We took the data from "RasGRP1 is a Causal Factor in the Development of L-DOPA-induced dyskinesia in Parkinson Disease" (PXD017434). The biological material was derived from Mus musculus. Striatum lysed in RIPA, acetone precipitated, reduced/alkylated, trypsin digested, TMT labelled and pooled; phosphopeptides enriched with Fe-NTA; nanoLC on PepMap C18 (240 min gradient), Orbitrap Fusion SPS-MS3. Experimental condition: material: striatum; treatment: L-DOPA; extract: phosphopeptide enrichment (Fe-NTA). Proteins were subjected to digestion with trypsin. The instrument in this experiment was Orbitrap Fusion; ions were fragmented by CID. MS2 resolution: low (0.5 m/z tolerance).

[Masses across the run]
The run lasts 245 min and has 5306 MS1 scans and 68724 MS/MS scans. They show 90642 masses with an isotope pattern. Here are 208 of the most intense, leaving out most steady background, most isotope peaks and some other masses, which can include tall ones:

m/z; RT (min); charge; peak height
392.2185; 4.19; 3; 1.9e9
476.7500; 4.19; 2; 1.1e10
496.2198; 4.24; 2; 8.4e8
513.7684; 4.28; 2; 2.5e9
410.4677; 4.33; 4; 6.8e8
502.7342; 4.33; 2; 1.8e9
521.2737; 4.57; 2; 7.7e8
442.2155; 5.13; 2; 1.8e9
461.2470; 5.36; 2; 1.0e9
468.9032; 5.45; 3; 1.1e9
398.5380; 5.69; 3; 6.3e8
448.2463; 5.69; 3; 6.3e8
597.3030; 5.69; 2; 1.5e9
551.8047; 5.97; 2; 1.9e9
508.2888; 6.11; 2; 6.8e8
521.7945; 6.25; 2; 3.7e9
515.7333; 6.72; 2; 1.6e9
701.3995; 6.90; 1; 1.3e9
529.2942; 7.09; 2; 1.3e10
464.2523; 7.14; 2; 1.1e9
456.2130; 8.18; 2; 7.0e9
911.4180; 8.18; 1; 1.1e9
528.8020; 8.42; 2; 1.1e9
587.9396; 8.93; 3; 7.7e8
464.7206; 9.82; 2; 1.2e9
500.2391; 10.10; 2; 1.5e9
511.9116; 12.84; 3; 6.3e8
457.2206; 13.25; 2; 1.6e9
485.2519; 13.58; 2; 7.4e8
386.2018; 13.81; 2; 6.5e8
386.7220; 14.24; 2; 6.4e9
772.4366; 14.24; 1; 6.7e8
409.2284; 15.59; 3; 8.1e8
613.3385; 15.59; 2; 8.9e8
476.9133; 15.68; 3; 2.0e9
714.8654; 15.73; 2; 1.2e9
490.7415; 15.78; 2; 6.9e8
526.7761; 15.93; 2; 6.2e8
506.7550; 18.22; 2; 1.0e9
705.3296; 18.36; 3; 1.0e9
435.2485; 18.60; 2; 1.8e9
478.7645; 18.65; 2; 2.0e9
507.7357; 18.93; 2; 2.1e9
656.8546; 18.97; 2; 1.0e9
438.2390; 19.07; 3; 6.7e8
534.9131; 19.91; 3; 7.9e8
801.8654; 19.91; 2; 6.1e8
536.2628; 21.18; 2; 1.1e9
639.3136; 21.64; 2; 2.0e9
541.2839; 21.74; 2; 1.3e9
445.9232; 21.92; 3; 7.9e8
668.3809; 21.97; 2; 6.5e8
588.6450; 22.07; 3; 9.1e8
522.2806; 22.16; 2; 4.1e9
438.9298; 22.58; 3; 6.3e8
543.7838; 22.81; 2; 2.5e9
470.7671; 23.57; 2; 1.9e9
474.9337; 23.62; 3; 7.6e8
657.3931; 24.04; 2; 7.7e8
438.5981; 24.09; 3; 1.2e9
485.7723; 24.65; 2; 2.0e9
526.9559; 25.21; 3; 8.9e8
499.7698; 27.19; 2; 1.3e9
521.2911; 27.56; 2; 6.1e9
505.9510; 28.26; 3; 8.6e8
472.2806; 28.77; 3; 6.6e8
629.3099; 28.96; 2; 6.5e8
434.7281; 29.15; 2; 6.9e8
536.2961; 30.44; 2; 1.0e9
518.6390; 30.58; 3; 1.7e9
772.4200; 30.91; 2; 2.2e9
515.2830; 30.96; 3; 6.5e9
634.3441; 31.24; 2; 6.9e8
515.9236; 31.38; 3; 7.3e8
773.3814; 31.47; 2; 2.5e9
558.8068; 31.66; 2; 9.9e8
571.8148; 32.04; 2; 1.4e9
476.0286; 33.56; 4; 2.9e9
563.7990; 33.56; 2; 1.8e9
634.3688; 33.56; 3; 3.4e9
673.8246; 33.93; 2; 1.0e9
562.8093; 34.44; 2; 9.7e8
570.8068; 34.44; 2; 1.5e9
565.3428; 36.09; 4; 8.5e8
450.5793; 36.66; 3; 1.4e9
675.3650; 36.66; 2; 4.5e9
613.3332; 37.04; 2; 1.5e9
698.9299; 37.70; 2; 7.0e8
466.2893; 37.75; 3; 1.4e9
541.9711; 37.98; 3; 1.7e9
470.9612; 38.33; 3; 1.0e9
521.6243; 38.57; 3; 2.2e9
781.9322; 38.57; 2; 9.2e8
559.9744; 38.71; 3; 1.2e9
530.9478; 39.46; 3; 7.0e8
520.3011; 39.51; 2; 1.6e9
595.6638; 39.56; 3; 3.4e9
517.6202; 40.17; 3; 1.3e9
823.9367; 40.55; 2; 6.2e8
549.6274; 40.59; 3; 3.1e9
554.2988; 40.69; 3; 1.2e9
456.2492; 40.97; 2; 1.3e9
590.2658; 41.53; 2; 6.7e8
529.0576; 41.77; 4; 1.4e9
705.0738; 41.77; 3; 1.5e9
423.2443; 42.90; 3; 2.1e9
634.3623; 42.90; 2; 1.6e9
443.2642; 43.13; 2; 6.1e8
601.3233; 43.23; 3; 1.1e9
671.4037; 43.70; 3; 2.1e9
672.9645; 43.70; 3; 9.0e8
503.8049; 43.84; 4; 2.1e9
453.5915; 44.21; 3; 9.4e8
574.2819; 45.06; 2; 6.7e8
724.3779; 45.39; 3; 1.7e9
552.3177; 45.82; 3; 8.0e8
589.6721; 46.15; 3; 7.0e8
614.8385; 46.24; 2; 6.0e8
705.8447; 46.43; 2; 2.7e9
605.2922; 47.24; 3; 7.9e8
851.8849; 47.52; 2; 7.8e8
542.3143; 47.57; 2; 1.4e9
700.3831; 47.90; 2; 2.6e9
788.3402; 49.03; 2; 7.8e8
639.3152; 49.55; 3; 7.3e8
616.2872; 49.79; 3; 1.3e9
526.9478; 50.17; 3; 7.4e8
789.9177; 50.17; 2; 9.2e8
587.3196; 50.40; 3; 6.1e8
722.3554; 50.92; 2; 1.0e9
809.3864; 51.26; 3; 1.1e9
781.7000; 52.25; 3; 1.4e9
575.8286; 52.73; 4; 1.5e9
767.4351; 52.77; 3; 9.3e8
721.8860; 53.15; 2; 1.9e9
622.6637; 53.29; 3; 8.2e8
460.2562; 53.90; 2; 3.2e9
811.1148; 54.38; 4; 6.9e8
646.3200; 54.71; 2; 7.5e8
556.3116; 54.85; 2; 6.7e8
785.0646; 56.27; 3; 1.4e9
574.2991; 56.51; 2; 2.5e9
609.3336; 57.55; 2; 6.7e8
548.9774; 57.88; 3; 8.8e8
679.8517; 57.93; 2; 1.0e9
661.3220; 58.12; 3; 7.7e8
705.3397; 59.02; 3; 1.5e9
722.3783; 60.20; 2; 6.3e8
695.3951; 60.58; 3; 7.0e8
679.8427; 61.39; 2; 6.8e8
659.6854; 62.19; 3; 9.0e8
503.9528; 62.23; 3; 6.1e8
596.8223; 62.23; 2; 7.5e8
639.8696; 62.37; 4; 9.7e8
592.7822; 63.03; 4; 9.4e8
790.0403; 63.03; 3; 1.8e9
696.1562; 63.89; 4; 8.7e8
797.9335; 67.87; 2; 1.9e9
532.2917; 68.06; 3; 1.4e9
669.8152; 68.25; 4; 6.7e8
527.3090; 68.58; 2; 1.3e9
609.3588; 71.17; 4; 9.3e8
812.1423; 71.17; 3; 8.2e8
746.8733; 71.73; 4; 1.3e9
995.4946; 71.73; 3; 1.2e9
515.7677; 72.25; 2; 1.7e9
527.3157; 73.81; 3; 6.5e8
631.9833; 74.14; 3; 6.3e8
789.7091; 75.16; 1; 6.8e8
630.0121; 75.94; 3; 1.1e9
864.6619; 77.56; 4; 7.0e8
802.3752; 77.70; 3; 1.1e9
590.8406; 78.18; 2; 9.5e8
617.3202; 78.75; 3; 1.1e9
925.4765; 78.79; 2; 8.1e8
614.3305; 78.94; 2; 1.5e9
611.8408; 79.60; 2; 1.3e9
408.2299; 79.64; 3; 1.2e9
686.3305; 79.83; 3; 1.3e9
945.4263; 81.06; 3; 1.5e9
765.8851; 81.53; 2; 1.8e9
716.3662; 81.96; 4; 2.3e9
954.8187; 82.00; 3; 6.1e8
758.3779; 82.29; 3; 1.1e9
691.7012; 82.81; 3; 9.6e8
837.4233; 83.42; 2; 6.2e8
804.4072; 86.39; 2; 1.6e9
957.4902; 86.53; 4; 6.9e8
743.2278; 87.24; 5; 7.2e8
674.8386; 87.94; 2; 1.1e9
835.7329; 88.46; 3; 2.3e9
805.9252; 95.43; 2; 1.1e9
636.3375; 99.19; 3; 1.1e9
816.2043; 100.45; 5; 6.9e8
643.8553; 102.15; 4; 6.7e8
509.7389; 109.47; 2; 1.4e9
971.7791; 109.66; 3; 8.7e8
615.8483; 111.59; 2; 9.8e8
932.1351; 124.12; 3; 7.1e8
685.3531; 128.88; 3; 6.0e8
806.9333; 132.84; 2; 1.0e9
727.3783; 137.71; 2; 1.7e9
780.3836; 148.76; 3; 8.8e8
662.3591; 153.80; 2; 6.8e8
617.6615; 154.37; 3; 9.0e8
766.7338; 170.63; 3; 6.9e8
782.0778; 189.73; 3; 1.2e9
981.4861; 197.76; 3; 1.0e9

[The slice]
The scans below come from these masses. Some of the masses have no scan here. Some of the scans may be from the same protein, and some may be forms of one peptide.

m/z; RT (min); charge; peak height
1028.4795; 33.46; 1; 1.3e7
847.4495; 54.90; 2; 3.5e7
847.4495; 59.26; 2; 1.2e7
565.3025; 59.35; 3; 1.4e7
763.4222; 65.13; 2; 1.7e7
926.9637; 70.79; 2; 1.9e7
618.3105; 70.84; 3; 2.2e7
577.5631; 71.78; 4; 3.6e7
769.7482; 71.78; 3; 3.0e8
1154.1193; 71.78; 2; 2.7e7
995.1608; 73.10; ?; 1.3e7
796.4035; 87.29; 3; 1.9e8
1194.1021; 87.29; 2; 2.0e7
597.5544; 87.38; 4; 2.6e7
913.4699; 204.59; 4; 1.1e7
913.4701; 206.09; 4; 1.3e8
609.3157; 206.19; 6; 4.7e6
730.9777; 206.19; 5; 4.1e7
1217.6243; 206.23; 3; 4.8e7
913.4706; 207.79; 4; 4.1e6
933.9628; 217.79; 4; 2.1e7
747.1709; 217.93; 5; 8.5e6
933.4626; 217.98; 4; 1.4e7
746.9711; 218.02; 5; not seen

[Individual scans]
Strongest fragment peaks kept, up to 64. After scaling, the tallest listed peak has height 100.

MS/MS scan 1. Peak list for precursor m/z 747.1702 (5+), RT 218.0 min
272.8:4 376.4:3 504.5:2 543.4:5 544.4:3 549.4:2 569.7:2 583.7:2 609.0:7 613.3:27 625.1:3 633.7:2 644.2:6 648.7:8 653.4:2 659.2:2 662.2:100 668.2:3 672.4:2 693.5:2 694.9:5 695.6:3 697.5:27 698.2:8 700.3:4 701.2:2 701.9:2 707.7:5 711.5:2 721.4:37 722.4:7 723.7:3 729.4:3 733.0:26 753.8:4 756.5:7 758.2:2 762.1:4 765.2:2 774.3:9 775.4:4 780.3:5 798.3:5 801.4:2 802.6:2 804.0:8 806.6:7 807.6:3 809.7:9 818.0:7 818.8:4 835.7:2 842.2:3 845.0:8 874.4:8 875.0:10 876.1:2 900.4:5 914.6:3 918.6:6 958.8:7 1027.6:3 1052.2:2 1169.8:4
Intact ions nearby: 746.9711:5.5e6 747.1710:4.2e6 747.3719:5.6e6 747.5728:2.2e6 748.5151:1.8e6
Hits:
#1 (+229.16)-GAS(+79.97)PVPESSLTADLLSVDAFAAPSPASTAS(+79.97)PAK(+229.16) at M+1 - fair, 65%
#2 (+229.16)-GASPVPES(+79.97)SLTADLLSVDAFAAPSPASTAS(+79.97)PAK(+229.16) at M+1 - speculative, 5%
#3 (+229.16)-GASPVPESS(+79.97)LTADLLSVDAFAAPSPASTAS(+79.97)PAK(+229.16) at M+1 - speculative, 5%
Source protein: Clathrin coat assembly protein AP180 (Snap91, Q61548), if the peptide is right
What each peak is (best match):
376.4 y1
613.3 y4-H3PO4 or y10++
662.2 y11++
697.5 y12++
721.4 b5
722.4 b5 isotope
733.0 y13++

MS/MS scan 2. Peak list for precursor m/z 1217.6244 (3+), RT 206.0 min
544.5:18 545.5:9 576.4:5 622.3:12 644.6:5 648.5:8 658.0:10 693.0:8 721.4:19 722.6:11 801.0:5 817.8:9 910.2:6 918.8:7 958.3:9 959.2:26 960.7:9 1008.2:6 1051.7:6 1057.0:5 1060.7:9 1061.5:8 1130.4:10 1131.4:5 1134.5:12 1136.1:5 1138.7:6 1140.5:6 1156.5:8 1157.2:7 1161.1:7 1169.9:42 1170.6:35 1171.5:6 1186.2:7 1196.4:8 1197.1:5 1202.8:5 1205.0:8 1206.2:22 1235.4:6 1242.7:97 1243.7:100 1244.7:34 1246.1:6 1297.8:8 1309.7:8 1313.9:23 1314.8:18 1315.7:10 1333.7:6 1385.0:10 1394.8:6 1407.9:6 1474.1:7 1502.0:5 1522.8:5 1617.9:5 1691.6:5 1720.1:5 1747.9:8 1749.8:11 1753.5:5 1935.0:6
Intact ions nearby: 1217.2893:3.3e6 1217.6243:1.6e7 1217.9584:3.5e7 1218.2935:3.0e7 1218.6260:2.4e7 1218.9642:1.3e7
Hits:
#1 (+229.16)-GAS(+79.97)PVPESSLTADLLSVDAFAAPSPASTASPAK(+229.16) - fair, 70%
#2 (+229.16)-GASPVPES(+79.97)SLTADLLSVDAFAAPSPASTASPAK(+229.16) - speculative, 5%
#3 (+229.16)-GASPVPESS(+79.97)LTADLLSVDAFAAPSPASTASPAK(+229.16) - speculative, 5%
Source protein: Clathrin coat assembly protein AP180 (Snap91, Q61548)
What each peak is (best match):
544.5 y3
622.3 b4
693.0 y13++
721.4 b5
722.6 b5 isotope
918.8 b17-H3PO4++
1051.7 b19-H2O++
1060.7 b19++
1134.5 b20++
1156.5 b22-H3PO4++
1169.9 b21++
1196.4 b22-H2O++
1205.0 b22++ or b23-H3PO4++
1242.7 y11
1309.7 y25++
1313.9 y12
1314.8 y12 isotope
1385.0 y13
1502.0 b29-H2O++
1720.1 a15
1747.9 b15

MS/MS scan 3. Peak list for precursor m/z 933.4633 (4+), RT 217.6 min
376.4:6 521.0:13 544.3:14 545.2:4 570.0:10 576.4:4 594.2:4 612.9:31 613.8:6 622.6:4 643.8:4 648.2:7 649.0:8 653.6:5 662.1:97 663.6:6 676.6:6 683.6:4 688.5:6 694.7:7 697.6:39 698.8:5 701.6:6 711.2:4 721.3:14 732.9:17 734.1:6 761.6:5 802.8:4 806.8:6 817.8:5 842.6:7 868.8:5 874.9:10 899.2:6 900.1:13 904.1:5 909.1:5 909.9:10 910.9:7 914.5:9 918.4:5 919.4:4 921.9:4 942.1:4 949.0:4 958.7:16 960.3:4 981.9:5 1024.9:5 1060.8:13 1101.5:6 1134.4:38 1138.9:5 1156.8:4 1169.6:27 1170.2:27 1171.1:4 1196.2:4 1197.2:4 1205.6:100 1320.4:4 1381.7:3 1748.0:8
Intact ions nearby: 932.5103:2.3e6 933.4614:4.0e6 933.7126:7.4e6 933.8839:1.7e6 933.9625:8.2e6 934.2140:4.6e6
Hits:
#1 (+229.16)-GAS(+79.97)PVPESSLTADLLSVDAFAAPSPASTAS(+79.97)PAK(+229.16) - fair, 80%
Source protein: Clathrin coat assembly protein AP180 (Snap91, Q61548), if the peptide is right
What each peak is:
376.4 y1
521.0 y9-H3PO4++
544.3 y3
545.2 y3 isotope
570.0 y9++
612.9 y11-H3PO4++
662.1 y11++
697.6 y12++
711.2 y4
721.3 b5
732.9 y13++
874.9 b15++
949.0 y17++
958.7 b17-H2O++
1060.8 b19++
1134.4 b20++
1169.6 b21++
1196.2 b22-H2O++
1205.6 b22++
1748.0 b15

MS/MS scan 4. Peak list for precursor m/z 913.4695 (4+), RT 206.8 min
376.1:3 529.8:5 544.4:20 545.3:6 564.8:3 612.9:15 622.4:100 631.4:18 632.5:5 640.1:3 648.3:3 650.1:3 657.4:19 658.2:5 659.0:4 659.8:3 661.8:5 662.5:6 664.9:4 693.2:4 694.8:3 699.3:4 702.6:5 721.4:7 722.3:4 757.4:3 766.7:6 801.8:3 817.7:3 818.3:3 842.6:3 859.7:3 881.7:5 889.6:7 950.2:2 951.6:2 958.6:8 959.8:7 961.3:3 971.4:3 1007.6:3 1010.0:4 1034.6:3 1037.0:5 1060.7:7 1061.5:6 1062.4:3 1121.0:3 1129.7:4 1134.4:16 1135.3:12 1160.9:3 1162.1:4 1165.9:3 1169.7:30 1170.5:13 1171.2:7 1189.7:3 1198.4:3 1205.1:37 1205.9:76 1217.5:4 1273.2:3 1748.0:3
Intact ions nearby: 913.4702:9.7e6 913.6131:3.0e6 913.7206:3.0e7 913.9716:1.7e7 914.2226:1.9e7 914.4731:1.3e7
Hits:
#1 (+229.16)-GAS(+79.97)PVPESSLTADLLSVDAFAAPSPASTASPAK(+229.16) - good, 95%
Source protein: Clathrin coat assembly protein AP180 (Snap91, Q61548)
What each peak is:
529.8 y9++
544.4 y3
545.3 y3 isotope
612.9 y11-H2O++ or b17-H3PO4+++
622.4 b4
631.4 y4
632.5 y4 isotope
657.4 y12++
702.6 y5
721.4 b5
722.3 b5 isotope
818.3 b6
859.7 y16++
958.6 b17-H2O++
1034.6 b8
1060.7 b19++
1134.4 b20++
1169.7 b21++
1205.1 b22++
1748.0 b15

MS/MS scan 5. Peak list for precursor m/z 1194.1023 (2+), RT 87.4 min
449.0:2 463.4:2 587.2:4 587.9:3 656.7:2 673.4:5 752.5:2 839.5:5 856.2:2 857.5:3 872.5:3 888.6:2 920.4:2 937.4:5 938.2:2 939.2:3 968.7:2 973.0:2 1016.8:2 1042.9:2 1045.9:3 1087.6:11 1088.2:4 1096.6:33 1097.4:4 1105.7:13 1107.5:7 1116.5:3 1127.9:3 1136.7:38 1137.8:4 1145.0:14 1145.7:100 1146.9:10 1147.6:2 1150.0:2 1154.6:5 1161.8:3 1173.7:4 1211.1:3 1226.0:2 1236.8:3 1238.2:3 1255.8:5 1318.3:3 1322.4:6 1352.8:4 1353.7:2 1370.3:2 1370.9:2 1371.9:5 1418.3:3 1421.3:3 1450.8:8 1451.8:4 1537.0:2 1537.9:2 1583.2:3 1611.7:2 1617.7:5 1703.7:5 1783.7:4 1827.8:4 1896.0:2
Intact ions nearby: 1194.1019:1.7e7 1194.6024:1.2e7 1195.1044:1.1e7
Hits:
#1 (+229.16)-K(+229.16)PGNNEGS(+79.97)GAPS(+79.97)PLSK(+229.16) - good, 90%
Source protein: Clathrin coat assembly protein AP180 (Snap91, Q61548)
What each peak is:
463.4 y2
673.4 y4
839.5 y6-H3PO4
857.5 b13-H3PO4++
920.4 y6-NH3
937.4 y6
1145.0 parent-H3PO4++
1352.8 b10-H3PO4
1353.7 b10-H3PO4 isotope
1450.8 b10
1451.8 b10 isotope
1703.7 y14

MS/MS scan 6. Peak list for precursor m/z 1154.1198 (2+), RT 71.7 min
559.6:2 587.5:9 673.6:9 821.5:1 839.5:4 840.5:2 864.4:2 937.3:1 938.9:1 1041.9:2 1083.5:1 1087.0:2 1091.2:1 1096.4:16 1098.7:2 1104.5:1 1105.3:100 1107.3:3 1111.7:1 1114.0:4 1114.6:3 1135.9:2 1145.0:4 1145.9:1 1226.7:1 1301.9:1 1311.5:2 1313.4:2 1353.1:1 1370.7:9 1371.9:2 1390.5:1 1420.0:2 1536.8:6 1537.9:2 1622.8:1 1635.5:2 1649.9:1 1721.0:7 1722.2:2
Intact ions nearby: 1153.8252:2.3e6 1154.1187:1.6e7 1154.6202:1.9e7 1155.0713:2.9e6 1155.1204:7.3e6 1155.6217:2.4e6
Hits:
#1 (+229.16)-K(+229.16)PGNNEGSGAPS(+79.97)PLSK(+229.16) - good, 90%
Source protein: Clathrin coat assembly protein AP180 (Snap91, Q61548)
What each peak is:
587.5 b1
673.6 y4
839.5 y6-H3PO4
1105.3 parent-H3PO4++
1111.7 y10-H3PO4
1145.0 parent-H2O++
1370.7 b10
1536.8 b12-H3PO4
1537.9 b12-H3PO4 isotope
1721.0 y15
1722.2 y15 isotope

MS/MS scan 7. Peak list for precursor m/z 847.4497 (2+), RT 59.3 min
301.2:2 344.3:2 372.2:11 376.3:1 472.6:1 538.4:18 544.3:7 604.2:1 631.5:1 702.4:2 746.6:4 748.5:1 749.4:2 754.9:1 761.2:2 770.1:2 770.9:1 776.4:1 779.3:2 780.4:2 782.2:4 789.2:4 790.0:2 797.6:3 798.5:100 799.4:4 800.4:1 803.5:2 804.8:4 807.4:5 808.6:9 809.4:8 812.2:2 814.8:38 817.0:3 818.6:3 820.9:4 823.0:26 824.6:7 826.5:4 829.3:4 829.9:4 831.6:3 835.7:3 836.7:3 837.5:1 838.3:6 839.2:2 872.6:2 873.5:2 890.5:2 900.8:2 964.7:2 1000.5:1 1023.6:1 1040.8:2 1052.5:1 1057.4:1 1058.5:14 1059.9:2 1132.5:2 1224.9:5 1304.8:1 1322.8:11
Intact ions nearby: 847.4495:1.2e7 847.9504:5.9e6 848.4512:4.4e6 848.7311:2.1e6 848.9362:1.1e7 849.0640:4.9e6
Hits:
#1 (+229.16)-AAPS(+79.97)PASTASPAK(+229.16) - firm, 99%
Source protein: Clathrin coat assembly protein AP180 (Snap91, Q61548)
What each peak is:
344.3 a2
372.2 b2
538.4 b4-H3PO4
544.3 y3
702.4 y5
798.5 parent-H3PO4++
803.5 y6
1052.5 b10-H3PO4
1058.5 y9
1322.8 y11

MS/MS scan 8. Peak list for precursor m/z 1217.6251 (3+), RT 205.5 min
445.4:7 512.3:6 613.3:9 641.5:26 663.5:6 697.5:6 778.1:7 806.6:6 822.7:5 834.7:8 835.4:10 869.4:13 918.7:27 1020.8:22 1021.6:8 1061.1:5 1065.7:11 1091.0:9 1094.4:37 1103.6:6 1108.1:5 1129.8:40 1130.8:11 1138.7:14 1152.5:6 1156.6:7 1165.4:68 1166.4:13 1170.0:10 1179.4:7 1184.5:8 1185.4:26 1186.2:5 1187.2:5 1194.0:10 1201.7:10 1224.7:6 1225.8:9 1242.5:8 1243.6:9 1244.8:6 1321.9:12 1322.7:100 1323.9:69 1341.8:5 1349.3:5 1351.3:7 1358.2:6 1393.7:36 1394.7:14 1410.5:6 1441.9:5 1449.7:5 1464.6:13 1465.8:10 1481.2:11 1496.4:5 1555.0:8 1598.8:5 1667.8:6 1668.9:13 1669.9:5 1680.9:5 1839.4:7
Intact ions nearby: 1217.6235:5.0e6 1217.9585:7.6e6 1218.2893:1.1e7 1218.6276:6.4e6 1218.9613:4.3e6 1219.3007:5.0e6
Hits:
#1 (+229.16)-GASPVPESSLTADLLSVDAFAAPSPASTAS(+79.97)PAK(+229.16) - fair, 75%
#2 (+229.16)-GASPVPESSLTADLLSVDAFAAPSPAS(+79.97)TASPAK(+229.16) - speculative, 5%
#3 (+229.16)-GASPVPESSLTADLLSVDAFAAPSPAST(+79.97)ASPAK(+229.16) - speculative, 5%
Source protein: Clathrin coat assembly protein AP180 (Snap91, Q61548)
What each peak is (best match):
445.4 b3
641.5 b5
697.5 y12++
806.6 y14++
869.4 b16-H2O++ or b16-NH3++
918.7 b17-H2O++
1020.8 b19++
1094.4 b20++
1129.8 b21++
1138.7 y9
1165.4 b22++
1185.4 parent-H3PO4+++
1224.7 y11-H3PO4
1225.8 y10
1322.7 y11
1349.3 y25++
1393.7 y12
1394.7 y12 isotope
1441.9 b13
1464.6 y13
1667.8 b15

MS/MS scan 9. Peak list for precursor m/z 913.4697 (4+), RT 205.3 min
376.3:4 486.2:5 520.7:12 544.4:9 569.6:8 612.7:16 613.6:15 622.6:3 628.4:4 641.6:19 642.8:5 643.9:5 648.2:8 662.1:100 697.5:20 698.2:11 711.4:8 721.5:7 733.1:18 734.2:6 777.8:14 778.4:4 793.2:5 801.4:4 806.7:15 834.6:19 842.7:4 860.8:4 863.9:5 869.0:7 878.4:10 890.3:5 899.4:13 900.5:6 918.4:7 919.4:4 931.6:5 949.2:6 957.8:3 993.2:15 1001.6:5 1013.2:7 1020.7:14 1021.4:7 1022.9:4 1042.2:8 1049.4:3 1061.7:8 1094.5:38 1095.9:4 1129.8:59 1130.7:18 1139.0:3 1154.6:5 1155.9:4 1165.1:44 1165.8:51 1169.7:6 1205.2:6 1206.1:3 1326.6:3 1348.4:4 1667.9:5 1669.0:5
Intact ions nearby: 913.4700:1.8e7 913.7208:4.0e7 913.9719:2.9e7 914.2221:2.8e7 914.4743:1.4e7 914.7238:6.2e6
Hits:
#1 (+229.16)-GASPVPESSLTADLLSVDAFAAPSPASTAS(+79.97)PAK(+229.16) - good, 95%
Source protein: Clathrin coat assembly protein AP180 (Snap91, Q61548)
What each peak is:
376.3 y1
544.4 y3
641.6 b5
642.8 b5 isotope
662.1 y11++
697.5 y12++
711.4 y4
733.1 y13++
793.2 y15-H3PO4++
806.7 y14++
834.6 b15++
869.0 b16-H2O++
878.4 b16++
899.4 y16++
949.2 y17++
1020.7 b19++
1049.4 y19++
1094.5 b20++
1129.8 b21++
1154.6 b10
1165.1 b22++
1326.6 b12
1667.9 b15
1669.0 b15 isotope

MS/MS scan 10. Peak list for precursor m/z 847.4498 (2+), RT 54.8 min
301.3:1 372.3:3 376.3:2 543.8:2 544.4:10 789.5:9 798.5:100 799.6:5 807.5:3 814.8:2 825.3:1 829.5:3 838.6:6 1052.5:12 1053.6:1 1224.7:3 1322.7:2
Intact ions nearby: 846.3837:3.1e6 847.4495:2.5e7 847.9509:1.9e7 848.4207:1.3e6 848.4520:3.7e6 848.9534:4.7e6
Hits:
#1 (+229.16)-AAPSPASTAS(+79.97)PAK(+229.16) - tentative, 40%
#2 (+229.16)-AAPS(+79.97)PASTASPAK(+229.16) - speculative, 20%
#3 (+229.16)-AAPSPAS(+79.97)TASPAK(+229.16) - speculative, 10%
#4 (+229.16)-AAPSPAST(+79.97)ASPAK(+229.16) - speculative, 5%
Source protein: Clathrin coat assembly protein AP180 (Snap91, Q61548), if the peptide is right
What each peak is (best match):
301.3 b1
372.3 b2
376.3 y1
544.4 y3
798.5 parent-H3PO4++
838.6 parent-H2O++
1052.5 b10-H3PO4
1053.6 b10-H3PO4 isotope
1224.7 y11-H3PO4
1322.7 y11

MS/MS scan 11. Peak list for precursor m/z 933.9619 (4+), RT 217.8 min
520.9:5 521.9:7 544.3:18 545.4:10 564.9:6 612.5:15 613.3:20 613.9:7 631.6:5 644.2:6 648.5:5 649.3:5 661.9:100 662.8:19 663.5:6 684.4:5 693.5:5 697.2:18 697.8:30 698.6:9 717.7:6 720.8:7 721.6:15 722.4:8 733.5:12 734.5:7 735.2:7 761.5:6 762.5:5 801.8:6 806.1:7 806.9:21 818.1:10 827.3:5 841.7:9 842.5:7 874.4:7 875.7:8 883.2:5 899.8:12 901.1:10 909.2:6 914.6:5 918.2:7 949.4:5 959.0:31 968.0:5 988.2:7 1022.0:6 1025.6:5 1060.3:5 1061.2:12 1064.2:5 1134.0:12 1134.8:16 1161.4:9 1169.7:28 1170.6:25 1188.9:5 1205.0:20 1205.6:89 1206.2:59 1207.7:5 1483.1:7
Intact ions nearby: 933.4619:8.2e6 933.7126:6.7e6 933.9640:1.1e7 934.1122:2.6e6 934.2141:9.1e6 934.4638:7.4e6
Hits:
#1 (+229.16)-GAS(+79.97)PVPESSLTADLLSVDAFAAPSPASTAS(+79.97)PAK(+229.16) at M+2 - tentative, 45%
#2 (+229.16)-GASPVPES(+79.97)SLTADLLSVDAFAAPSPASTAS(+79.97)PAK(+229.16) at M+2 - speculative, 10%
#3 (+229.16)-GASPVPESS(+79.97)LTADLLSVDAFAAPSPASTAS(+79.97)PAK(+229.16) at M+2 - speculative, 10%
#4 (+229.16)-GAS(+79.97)PVPESSLTADLLSVDAFAAPSPAST(+79.97)ASPAK(+229.16) at M+2 - speculative, 5%
Source protein: Clathrin coat assembly protein AP180 (Snap91, Q61548), if the peptide is right
What each peak is (best match):
520.9 y9-H3PO4++
544.3 y3
613.3 y4-H3PO4 or y10++
648.5 y12-H3PO4++
661.9 y11++
684.4 y5-H3PO4
697.2 y12++
899.8 y16++ or y17-H3PO4++
1134.0 b20++
1169.7 b21++
1205.6 b22++

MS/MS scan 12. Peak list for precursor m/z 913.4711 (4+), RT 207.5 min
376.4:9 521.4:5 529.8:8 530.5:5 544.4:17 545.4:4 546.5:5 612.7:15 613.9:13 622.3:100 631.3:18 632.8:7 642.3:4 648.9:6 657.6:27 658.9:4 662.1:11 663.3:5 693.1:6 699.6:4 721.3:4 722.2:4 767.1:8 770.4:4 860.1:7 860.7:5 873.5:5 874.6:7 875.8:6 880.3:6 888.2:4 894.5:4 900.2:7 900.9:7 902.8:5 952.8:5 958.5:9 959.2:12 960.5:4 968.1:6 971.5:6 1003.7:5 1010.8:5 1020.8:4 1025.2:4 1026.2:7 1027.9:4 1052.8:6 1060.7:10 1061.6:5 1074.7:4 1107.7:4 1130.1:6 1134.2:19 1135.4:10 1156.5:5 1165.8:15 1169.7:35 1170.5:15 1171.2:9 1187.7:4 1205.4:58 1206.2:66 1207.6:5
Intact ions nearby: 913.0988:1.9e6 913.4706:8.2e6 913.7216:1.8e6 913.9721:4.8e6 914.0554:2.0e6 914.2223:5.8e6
Hits:
#1 (+229.16)-GAS(+79.97)PVPESSLTADLLSVDAFAAPSPASTASPAK(+229.16) - speculative, 35%
#2 (+229.16)-GASPVPESSLTADLLS(+79.97)VDAFAAPSPASTASPAK(+229.16) - speculative, 20%
#3 (+229.16)-GASPVPES(+79.97)SLTADLLSVDAFAAPSPASTASPAK(+229.16) - speculative, 10%
#4 (+229.16)-GASPVPESS(+79.97)LTADLLSVDAFAAPSPASTASPAK(+229.16) - speculative, 10%
Source protein: Clathrin coat assembly protein AP180 (Snap91, Q61548), if the peptide is right
What each peak is (best match):
376.4 y1
529.8 y9++
544.4 y3
545.4 y3 isotope
622.3 b4
631.3 y4
657.6 y12++
721.3 b5
958.5 b17-H2O++
1060.7 b19++
1134.2 b20++
1169.7 b21++
1205.4 b22++

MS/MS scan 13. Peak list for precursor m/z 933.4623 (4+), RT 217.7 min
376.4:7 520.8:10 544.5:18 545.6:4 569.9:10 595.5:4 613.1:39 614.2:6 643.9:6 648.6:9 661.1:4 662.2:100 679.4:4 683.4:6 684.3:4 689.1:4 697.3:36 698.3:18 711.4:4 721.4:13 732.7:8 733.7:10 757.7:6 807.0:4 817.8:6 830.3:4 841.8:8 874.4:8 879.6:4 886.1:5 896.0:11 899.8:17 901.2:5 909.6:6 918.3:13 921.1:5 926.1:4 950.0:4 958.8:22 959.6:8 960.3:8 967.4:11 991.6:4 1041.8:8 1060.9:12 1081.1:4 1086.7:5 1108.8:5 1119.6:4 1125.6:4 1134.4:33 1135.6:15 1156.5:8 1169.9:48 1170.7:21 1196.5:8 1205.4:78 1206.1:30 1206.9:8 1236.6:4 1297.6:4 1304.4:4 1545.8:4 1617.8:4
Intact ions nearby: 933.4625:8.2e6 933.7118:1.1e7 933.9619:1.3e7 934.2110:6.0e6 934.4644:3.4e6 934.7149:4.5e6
Compared with scan 9, the neutral mass is about 79.97 Da heavier. The peaks in common include that scan's y1, y3, y4, y11++ and y12++. Moved by the same mass, divided by the ion's charge: scan 9's b5 to 721.4, b15++ to 874.4, b19++ to 1060.9, b20++ to 1134.4, b21++ to 1169.9.
Hits:
#1 (+229.16)-GAS(+79.97)PVPESSLTADLLSVDAFAAPSPASTAS(+79.97)PAK(+229.16) - fair, 80%
Source protein: Clathrin coat assembly protein AP180 (Snap91, Q61548), if the peptide is right
What each peak is:
376.4 y1
520.8 y9-H3PO4++
544.5 y3
545.6 y3 isotope
569.9 y9++
613.1 y11-H3PO4++ or y10++
648.6 y12-H3PO4++
662.2 y11++
697.3 y12++
711.4 y4
721.4 b5
757.7 y14-H3PO4++
874.4 b15++
899.8 y16++ or y17-H3PO4++
918.3 b16++ or b17-H3PO4++
958.8 b17-H2O++
967.4 b17++
1041.8 y8
1060.9 b19++
1134.4 b20++
1156.5 b22-H3PO4++
1169.9 b21++
1196.5 b22-H2O++ or b22-NH3++
1205.4 b22++

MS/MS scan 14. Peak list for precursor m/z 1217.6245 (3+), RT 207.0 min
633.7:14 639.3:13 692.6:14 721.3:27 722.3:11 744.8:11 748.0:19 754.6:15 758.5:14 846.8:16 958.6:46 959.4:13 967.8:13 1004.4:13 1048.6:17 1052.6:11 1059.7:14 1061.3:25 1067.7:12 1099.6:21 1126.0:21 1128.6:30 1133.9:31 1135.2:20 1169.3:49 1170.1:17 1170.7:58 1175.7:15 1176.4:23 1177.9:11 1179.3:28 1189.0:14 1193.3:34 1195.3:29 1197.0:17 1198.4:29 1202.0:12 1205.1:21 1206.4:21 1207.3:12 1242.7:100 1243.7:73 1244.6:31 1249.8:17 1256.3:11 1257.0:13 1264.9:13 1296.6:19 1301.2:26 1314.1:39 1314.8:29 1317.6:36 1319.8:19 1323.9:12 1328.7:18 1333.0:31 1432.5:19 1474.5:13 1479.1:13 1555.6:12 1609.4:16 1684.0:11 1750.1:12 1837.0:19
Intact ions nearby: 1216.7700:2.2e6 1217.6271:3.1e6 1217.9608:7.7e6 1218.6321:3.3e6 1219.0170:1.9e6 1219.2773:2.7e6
Same neutral mass as scan 4, in a different charge state and at about the same time. Shared peaks include that scan's b5, b20++ and b21++.
Hits:
#1 (+229.16)-GAS(+79.97)PVPESSLTADLLSVDAFAAPSPASTASPAK(+229.16) - tentative, 50%
Source protein: Clathrin coat assembly protein AP180 (Snap91, Q61548), if the peptide is right
What each peak is:
721.3 b5
722.3 b5 isotope
958.6 b17-H2O++
967.8 b17++
1133.9 b20++
1169.3 b21++
1205.1 b22++ or b23-H3PO4++
1242.7 y11
1243.7 y11 isotope
1314.1 y12
1317.6 b11-H2O

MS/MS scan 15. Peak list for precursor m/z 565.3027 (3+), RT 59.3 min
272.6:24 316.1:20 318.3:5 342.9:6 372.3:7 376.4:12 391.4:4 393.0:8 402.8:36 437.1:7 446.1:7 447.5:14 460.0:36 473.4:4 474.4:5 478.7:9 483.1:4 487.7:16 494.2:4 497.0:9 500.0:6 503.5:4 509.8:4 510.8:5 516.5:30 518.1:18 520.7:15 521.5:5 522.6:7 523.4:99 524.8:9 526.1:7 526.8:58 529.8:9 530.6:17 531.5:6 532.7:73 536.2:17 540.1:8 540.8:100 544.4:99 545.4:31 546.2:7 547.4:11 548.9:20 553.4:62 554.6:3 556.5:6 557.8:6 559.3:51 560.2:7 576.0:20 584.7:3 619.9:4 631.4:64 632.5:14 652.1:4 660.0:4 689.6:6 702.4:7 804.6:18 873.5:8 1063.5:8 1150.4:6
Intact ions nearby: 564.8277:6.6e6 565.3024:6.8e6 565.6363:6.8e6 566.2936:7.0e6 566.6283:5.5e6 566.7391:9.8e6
The same neutral mass as scan 7, in a different charge state and at about the same time. Shared peaks include scan 7's b2, y3 and y5.
Hits:
#1 (+229.16)-AAPS(+79.97)PASTASPAK(+229.16) - good, 85%
#2 (+229.16)-AAPSPAS(+79.97)TASPAK(+229.16) - speculative, 10%
Source protein: Clathrin coat assembly protein AP180 (Snap91, Q61548)
What each peak is (best match):
372.3 b2
376.4 y1
447.5 y2
487.7 b8-H2O++
497.0 b8++
523.4 b9-H2O++
526.8 b10-H3PO4++
529.8 y9++
532.7 parent-H3PO4+++
544.4 y3
545.4 y3 isotope
559.3 parent-H2O+++
576.0 b10++
631.4 y4
632.5 y4 isotope
660.0 b12++
702.4 y5
804.6 b6
1063.5 b9

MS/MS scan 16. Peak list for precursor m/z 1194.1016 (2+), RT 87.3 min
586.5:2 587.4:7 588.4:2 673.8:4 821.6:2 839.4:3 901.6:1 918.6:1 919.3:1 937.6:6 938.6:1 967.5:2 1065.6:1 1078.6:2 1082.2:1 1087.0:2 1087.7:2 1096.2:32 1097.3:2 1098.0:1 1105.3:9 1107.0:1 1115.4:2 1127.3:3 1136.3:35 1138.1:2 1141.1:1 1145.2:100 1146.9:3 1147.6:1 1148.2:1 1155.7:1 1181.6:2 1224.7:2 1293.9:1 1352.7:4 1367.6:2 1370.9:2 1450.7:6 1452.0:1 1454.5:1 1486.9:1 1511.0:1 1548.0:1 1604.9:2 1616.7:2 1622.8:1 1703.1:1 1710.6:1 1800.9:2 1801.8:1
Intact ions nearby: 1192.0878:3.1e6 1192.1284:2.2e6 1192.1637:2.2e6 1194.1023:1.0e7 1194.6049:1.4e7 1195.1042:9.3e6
Hits:
#1 (+229.16)-K(+229.16)PGNNEGS(+79.97)GAPS(+79.97)PLSK(+229.16) - good, 85%
Source protein: Clathrin coat assembly protein AP180 (Snap91, Q61548)
What each peak is:
587.4 b1
588.4 b1 isotope
839.4 y6-H3PO4
937.6 y6
938.6 y6 isotope
1145.2 parent-H3PO4++
1224.7 b8-H3PO4
1352.7 b10-H3PO4
1450.7 b10
1616.7 b12-H3PO4

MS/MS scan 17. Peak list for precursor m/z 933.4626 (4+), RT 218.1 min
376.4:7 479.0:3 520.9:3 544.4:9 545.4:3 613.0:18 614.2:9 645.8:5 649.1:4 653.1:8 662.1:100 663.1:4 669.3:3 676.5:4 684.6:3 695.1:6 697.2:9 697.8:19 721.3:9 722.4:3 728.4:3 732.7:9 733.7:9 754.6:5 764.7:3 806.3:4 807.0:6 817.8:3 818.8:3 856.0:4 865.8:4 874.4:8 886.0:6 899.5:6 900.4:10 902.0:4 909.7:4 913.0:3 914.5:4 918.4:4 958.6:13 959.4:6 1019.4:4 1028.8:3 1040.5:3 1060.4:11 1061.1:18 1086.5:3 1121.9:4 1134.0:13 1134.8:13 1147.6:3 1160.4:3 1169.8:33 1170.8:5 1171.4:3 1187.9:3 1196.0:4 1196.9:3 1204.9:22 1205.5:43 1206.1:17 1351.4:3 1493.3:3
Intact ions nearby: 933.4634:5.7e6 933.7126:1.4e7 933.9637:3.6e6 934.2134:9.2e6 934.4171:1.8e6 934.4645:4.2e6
Compared with scan 9, this peptide measures about 79.97 Da heavier. Recurring here: that scan's y1, y3, y11++, y12++, y13++ and y16++. Moved by the same mass, divided by the ion's charge: that scan's b5 to 721.3, b19++ to 1060.4, b20++ to 1134.0, b21++ to 1169.8, b22++ to 1205.5.
Hits:
#1 (+229.16)-GAS(+79.97)PVPESSLTADLLSVDAFAAPSPASTAS(+79.97)PAK(+229.16) - fair, 65%
#2 (+229.16)-GAS(+79.97)PVPESSLTADLLSVDAFAAPS(+79.97)PASTASPAK(+229.16) - speculative, 5%
#3 (+229.16)-GAS(+79.97)PVPESSLTADLLSVDAFAAPSPAS(+79.97)TASPAK(+229.16) - speculative, 5%
Source protein: Clathrin coat assembly protein AP180 (Snap91, Q61548), if the peptide is right
What each peak is (best match):
376.4 y1
520.9 y9-H3PO4++
544.4 y3
545.4 y3 isotope
662.1 y11++
697.8 y12++
721.3 b5
722.4 b5 isotope
732.7 y13++
899.5 y16++
900.4 y17-H3PO4++
958.6 b17-H2O++
1060.4 b19++
1134.0 b20++
1169.8 b21++
1204.9 b23-H3PO4++
1205.5 b22++

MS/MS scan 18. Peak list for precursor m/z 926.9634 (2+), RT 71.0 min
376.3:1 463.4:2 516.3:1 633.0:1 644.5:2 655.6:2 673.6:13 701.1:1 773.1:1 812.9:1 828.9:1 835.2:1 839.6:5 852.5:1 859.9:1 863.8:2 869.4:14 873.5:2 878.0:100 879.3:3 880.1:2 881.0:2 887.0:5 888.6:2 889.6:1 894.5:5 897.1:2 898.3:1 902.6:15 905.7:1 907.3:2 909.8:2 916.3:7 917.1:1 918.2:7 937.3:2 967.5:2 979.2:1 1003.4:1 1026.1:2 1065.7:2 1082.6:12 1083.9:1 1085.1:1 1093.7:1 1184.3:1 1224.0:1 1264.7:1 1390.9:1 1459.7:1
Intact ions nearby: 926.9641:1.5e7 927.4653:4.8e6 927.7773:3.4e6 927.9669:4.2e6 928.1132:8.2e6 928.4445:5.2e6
Against scan 5, the neutral mass is about 534.28 Da lighter. Recurring here: that scan's y4 and y6. Shifted by that mass: that scan's b10 to 916.3 (b8 here).
Hits:
#1 (+229.16)-GNNEGSGAPS(+79.97)PLSK(+229.16) - firm, 99%
Source protein: Clathrin coat assembly protein AP180 (Snap91, Q61548)
What each peak is:
644.5 b4
673.6 y4
839.6 y6-H3PO4
878.0 parent-H3PO4++
916.3 b8
917.1 b8 isotope
918.2 parent-H2O++
937.3 y6
1082.6 b10-H3PO4

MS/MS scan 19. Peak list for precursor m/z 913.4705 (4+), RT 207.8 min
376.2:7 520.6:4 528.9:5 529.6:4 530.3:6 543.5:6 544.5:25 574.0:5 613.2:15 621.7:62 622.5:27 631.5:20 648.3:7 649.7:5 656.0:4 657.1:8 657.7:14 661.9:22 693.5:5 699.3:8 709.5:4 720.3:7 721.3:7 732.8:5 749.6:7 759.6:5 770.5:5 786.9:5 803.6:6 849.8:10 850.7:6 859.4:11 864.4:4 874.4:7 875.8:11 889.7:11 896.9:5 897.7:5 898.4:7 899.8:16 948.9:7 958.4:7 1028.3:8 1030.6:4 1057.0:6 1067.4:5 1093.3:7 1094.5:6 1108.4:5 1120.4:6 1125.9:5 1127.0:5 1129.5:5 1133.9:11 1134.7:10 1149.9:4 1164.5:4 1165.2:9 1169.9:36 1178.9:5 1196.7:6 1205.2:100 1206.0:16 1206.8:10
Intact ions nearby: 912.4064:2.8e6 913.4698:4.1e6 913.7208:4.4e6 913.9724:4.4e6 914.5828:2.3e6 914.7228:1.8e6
The same precursor as scan 4. Recurring here: that scan's b20++, b21++, b22++, y3, y4, y12++ and y16++.
Hits:
#1 (+229.16)-GAS(+79.97)PVPESSLTADLLSVDAFAAPSPASTASPAK(+229.16) - tentative, 50%
#2 (+229.16)-GASPVPESSLTADLLSVDAFAAPS(+79.97)PASTASPAK(+229.16) - speculative, 15%
#3 (+229.16)-GASPVPESSLTADLLSVDAFAAPSPAS(+79.97)TASPAK(+229.16) - speculative, 10%
Source protein: Clathrin coat assembly protein AP180 (Snap91, Q61548), if the peptide is right
What each peak is (best match):
544.5 y3
621.7 y11++
631.5 y4
657.7 y12++
803.6 y6
859.4 y16++
1133.9 b20++
1169.9 b21++
1205.2 b22++

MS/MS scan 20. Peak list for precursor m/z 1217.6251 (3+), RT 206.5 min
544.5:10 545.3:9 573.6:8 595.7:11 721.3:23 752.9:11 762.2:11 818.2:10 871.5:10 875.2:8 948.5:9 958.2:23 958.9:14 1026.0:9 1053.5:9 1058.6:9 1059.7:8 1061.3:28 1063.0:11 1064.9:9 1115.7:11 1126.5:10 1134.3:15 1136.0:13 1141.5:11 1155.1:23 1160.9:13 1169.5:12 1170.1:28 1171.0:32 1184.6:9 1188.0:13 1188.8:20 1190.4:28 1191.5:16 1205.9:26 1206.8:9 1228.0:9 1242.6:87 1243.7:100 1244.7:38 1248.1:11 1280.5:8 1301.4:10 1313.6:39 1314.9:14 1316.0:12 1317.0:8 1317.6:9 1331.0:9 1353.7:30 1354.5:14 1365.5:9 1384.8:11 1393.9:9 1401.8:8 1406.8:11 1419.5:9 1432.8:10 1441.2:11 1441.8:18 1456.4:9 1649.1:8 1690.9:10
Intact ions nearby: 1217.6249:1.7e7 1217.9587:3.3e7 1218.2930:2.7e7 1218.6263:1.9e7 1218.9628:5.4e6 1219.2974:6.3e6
Same neutral mass as scan 4, in a different charge state and at about the same time. The peaks in common include that scan's b5, b6, b20++, b21++ and y3.
Hits:
#1 (+229.16)-GAS(+79.97)PVPESSLTADLLSVDAFAAPSPASTASPAK(+229.16) - fair, 75%
#2 (+229.16)-GASPVPESSLTADLLS(+79.97)VDAFAAPSPASTASPAK(+229.16) - speculative, 5%
Source protein: Clathrin coat assembly protein AP180 (Snap91, Q61548)
What each peak is (best match):
544.5 y3
573.6 y10++
721.3 b5
818.2 b6
1058.6 y9
1134.3 b20++
1169.5 b21++
1242.6 y11
1248.1 b24-H3PO4++
1313.6 y12
1317.6 b11-H2O
1384.8 y13
1406.8 b12

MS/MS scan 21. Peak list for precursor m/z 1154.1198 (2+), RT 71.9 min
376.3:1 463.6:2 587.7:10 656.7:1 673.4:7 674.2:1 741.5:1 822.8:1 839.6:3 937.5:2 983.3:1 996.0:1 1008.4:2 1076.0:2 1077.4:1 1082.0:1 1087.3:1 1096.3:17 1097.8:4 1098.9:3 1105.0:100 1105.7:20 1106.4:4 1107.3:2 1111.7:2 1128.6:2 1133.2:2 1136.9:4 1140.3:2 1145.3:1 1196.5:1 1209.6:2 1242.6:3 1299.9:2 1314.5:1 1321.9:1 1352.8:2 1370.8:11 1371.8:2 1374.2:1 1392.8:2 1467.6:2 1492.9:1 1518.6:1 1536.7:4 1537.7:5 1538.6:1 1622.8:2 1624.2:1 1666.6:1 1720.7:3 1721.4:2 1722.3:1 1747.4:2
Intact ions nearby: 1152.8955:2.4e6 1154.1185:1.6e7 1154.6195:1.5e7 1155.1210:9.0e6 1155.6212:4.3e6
Same precursor as scan 6 and at about the same time. The peaks in common include scan 6's b1, b10, y4 and y15.
Hits:
#1 (+229.16)-K(+229.16)PGNNEGSGAPS(+79.97)PLSK(+229.16) - firm, 99%
Source protein: Clathrin coat assembly protein AP180 (Snap91, Q61548)
What each peak is:
587.7 b1
673.4 y4
839.6 y6-H3PO4
1105.0 parent-H3PO4++
1111.7 y10-H3PO4
1209.6 y10
1242.6 b8
1370.8 b10
1371.8 b10 isotope
1536.7 b12-H3PO4
1537.7 b12-H3PO4 isotope
1622.8 y15-H3PO4
1720.7 y15

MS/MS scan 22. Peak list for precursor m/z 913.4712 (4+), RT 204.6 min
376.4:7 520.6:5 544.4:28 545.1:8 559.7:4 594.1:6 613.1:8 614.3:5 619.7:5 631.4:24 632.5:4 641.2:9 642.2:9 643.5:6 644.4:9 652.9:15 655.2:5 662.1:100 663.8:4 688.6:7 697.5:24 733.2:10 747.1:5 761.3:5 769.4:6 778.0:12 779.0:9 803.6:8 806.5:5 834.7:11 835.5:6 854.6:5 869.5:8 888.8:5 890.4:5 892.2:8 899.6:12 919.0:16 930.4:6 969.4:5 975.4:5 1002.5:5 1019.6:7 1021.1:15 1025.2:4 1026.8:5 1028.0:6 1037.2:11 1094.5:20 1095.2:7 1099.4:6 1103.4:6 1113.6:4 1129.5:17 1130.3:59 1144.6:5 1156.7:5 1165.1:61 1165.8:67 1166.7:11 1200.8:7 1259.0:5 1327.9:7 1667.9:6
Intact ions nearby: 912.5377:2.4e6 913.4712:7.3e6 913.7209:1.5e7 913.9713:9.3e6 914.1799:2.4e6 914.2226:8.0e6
The same precursor as scan 9. A modification may sit on another residue here, which would move the fragments between the two sites. Shared peaks include that scan's b22++, y1, y3, y11++, y12++, y13++, y14++ and y16++.
Hits:
#1 (+229.16)-GASPVPESSLTADLLSVDAFAAPS(+79.97)PASTASPAK(+229.16) - fair, 75%
#2 (+229.16)-GASPVPESSLTADLLSVDAFAAPSPAS(+79.97)TASPAK(+229.16) - speculative, 15%
Source protein: Clathrin coat assembly protein AP180 (Snap91, Q61548)
What each peak is (best match):
376.4 y1
544.4 y3
631.4 y4
632.5 y4 isotope
641.2 b5
662.1 y11++
697.5 y12++
733.2 y13++
778.0 b14++
803.6 y6
806.5 y14++
834.7 b15++
899.6 y16++
1094.5 b20++
1129.5 b21++
1165.1 b22++
1667.9 b15

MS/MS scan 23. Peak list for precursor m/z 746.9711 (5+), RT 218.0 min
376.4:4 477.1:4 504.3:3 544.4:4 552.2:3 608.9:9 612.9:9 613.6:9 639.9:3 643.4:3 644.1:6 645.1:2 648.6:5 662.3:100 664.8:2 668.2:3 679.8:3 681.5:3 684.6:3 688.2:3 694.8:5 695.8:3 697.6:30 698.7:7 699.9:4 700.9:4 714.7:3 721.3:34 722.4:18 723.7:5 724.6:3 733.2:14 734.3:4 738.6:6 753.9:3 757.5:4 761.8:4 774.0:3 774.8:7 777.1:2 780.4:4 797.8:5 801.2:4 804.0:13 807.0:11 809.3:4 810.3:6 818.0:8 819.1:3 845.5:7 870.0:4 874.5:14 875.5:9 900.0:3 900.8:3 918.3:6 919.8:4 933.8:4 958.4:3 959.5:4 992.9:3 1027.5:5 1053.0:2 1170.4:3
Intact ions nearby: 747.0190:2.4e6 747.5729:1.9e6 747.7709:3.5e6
Hits:
#1 (+229.16)-GAS(+79.97)PVPESSLTADLLSVDAFAAPSPASTAS(+79.97)PAK(+229.16) - tentative, 45%
#2 (+229.16)-GASPVPES(+79.97)SLTADLLSVDAFAAPSPASTAS(+79.97)PAK(+229.16) - speculative, 10%
#3 (+229.16)-GAS(+79.97)PVPESSLTADLLSVDAFAAPS(+79.97)PASTASPAK(+229.16) - speculative, 5%
#4 (+229.16)-GASPVPESS(+79.97)LTADLLSVDAFAAPSPASTAS(+79.97)PAK(+229.16) - speculative, 5%
Source protein: Clathrin coat assembly protein AP180 (Snap91, Q61548), if the peptide is right
What each peak is (best match):
376.4 y1
544.4 y3
662.3 y11++
697.6 y12++
721.3 b5
722.4 b5 isotope
733.2 y13++
818.0 b14++
874.5 b15++

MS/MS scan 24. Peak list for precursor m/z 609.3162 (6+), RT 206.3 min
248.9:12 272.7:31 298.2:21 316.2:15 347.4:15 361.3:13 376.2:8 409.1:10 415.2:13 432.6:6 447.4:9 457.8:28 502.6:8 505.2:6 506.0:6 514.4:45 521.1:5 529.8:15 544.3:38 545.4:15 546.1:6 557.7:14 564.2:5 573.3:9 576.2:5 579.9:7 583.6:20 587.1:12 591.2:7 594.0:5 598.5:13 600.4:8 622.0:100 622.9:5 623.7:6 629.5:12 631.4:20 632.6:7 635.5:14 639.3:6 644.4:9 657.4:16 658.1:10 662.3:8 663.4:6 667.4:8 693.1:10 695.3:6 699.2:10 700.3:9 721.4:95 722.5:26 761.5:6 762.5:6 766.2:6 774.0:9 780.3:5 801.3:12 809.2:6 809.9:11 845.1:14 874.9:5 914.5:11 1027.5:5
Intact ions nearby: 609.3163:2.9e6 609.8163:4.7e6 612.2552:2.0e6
Hits:
#1 (+229.16)-GAS(+79.97)PVPESSLTADLLSVDAFAAPSPASTASPAK(+229.16) - tentative, 45%
#2 (+229.16)-GASPVPESSLTADLLS(+79.97)VDAFAAPSPASTASPAK(+229.16) - speculative, 25%
#3 (+229.16)-GASPVPES(+79.97)SLTADLLSVDAFAAPSPASTASPAK(+229.16) - speculative, 5%
#4 (+229.16)-GASPVPESS(+79.97)LTADLLSVDAFAAPSPASTASPAK(+229.16) - speculative, 5%
Source protein: Clathrin coat assembly protein AP180 (Snap91, Q61548), if the peptide is right
What each peak is (best match):
272.7 y3++
316.2 y4++
376.2 y1
447.4 y2
529.8 y9++
544.3 y3
545.4 y3 isotope
573.3 y10++
622.0 y11++ or b4
631.4 y4
632.6 y4 isotope
657.4 y12++
693.1 y13++
721.4 b5
722.5 b5 isotope

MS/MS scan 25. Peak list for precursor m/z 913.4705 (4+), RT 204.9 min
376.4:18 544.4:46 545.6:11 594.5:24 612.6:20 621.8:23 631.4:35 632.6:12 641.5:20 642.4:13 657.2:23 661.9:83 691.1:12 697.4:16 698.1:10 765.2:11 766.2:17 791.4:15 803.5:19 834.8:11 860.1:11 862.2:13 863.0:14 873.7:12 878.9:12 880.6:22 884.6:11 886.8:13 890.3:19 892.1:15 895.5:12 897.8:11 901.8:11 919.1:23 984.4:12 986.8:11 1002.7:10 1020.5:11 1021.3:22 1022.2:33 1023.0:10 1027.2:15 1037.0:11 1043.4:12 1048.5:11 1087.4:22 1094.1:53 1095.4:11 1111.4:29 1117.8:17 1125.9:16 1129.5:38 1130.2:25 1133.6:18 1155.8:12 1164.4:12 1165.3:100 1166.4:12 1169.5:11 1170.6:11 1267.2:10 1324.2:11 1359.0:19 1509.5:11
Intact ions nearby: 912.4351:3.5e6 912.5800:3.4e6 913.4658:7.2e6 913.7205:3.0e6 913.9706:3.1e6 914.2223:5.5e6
The same precursor as scan 9 and at about the same time. A modification may sit on another residue here, which would move the fragments between the two sites. Recurring here: scan 9's b19++, b20++, b21++, b22++, y1, y3, y11++ and y12++.
Hits:
#1 (+229.16)-GASPVPESSLTADLLSVDAFAAPS(+79.97)PASTASPAK(+229.16) - fair, 80%
#2 (+229.16)-GASPVPESSLTADLLSVDAFAAPSPAS(+79.97)TASPAK(+229.16) - speculative, 5%
Source protein: Clathrin coat assembly protein AP180 (Snap91, Q61548)
What each peak is (best match):
376.4 y1
544.4 y3
545.6 y3 isotope
631.4 y4
632.6 y4 isotope
641.5 b5
661.9 y11++
697.4 y12++
803.5 y6
1020.5 b19++
1094.1 b20++
1129.5 b21++
1165.3 b22++

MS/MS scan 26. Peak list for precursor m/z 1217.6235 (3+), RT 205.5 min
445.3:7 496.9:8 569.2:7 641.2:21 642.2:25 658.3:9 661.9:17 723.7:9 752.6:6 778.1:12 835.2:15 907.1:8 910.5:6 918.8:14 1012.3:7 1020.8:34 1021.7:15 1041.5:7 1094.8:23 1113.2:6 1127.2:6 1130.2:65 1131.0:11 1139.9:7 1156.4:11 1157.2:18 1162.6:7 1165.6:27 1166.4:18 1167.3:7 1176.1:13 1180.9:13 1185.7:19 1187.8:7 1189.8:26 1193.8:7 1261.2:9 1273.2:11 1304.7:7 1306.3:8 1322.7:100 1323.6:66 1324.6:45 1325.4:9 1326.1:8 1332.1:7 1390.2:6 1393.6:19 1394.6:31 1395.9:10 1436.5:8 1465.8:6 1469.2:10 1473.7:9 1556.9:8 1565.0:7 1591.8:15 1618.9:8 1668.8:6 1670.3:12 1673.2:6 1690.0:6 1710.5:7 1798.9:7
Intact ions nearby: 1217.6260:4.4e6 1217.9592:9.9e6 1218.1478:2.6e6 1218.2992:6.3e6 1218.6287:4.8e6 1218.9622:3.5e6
Same neutral mass as scan 9, at another charge and at about the same time. Shared peaks include scan 9's b5, b19++, b22++ and y11++.
Hits:
#1 (+229.16)-GASPVPESSLTADLLSVDAFAAPSPASTAS(+79.97)PAK(+229.16) - fair, 65%
#2 (+229.16)-GASPVPESSLTADLLSVDAFAAPS(+79.97)PASTASPAK(+229.16) - speculative, 10%
#3 (+229.16)-GASPVPESSLTADLLSVDAFAAPSPAST(+79.97)ASPAK(+229.16) - speculative, 5%
#4 (+229.16)-GASPVPESSLTADLLSVDAFAAPSPAS(+79.97)TASPAK(+229.16) - speculative, 5%
Source protein: Clathrin coat assembly protein AP180 (Snap91, Q61548)
What each peak is (best match):
445.3 b3
641.2 b5
661.9 y11++
778.1 b14++
1020.8 b19++
1165.6 b22++
1189.8 y22-H2O++
1304.7 y11-H2O
1322.7 y11
1323.6 y11 isotope
1332.1 b26-H2O++
1393.6 y12
1798.9 y17-H3PO4

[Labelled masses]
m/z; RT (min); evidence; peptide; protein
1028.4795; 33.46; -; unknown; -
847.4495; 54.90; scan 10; (+229.16)-AAPSPASTAS(+79.97)PAK(+229.16) (only a guess); Snap91, if the peptide is right
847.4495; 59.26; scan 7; (+229.16)-AAPS(+79.97)PASTASPAK(+229.16); Snap91
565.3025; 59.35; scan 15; (+229.16)-AAPS(+79.97)PASTASPAK(+229.16) (site uncertain); Snap91
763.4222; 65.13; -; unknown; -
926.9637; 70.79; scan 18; (+229.16)-GNNEGSGAPS(+79.97)PLSK(+229.16); Snap91
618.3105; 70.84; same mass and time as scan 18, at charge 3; (+229.16)-GNNEGSGAPS(+79.97)PLSK(+229.16); Snap91
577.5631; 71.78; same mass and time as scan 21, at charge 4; (+229.16)-K(+229.16)PGNNEGSGAPS(+79.97)PLSK(+229.16); Snap91
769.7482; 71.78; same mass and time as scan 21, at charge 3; (+229.16)-K(+229.16)PGNNEGSGAPS(+79.97)PLSK(+229.16); Snap91
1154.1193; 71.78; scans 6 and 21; (+229.16)-K(+229.16)PGNNEGSGAPS(+79.97)PLSK(+229.16); Snap91
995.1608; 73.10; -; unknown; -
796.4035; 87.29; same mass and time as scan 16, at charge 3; (+229.16)-K(+229.16)PGNNEGS(+79.97)GAPS(+79.97)PLSK(+229.16); Snap91
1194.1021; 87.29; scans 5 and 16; (+229.16)-K(+229.16)PGNNEGS(+79.97)GAPS(+79.97)PLSK(+229.16); Snap91
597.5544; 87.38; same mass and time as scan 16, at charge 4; (+229.16)-K(+229.16)PGNNEGS(+79.97)GAPS(+79.97)PLSK(+229.16); Snap91
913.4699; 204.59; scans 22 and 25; (+229.16)-GASPVPESSLTADLLSVDAFAAPS(+79.97)PASTASPAK(+229.16) (site uncertain); Snap91
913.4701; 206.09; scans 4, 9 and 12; (+229.16)-GASPVPESSLTADLLSVDAFAAPSPASTAS(+79.97)PAK(+229.16); Snap91
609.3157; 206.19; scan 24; (+229.16)-GAS(+79.97)PVPESSLTADLLSVDAFAAPSPASTASPAK(+229.16) (only a guess); Snap91, if the peptide is right
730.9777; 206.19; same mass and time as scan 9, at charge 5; (+229.16)-GASPVPESSLTADLLSVDAFAAPSPASTAS(+79.97)PAK(+229.16); Snap91
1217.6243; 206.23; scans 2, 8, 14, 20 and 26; (+229.16)-GAS(+79.97)PVPESSLTADLLSVDAFAAPSPASTASPAK(+229.16) (site uncertain); Snap91
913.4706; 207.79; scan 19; (+229.16)-GAS(+79.97)PVPESSLTADLLSVDAFAAPSPASTASPAK(+229.16) (uncertain); Snap91, if the peptide is right
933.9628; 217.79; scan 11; (+229.16)-GAS(+79.97)PVPESSLTADLLSVDAFAAPSPASTAS(+79.97)PAK(+229.16) at M+2 (only a guess); Snap91, if the peptide is right
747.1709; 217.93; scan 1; (+229.16)-GAS(+79.97)PVPESSLTADLLSVDAFAAPSPASTAS(+79.97)PAK(+229.16) at M+1 (uncertain); Snap91, if the peptide is right
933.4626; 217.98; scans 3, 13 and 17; (+229.16)-GAS(+79.97)PVPESSLTADLLSVDAFAAPSPASTAS(+79.97)PAK(+229.16) (uncertain); Snap91, if the peptide is right
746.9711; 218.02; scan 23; (+229.16)-GAS(+79.97)PVPESSLTADLLSVDAFAAPSPASTAS(+79.97)PAK(+229.16) (only a guess); Snap91, if the peptide is right

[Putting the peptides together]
- Scans 2, 4, 5, 6, 7, 8, 9, 15, 16, 18, 20, 21, 22, 25 and 26: 4 peptides of Clathrin coat assembly protein AP180 (Snap91, Q61548). These scans cover residues 289-304 and 598-630 of its 901 residues. Scans 1, 3, 10, 11, 12, 13, 14, 17, 19, 23 and 24 may belong here too.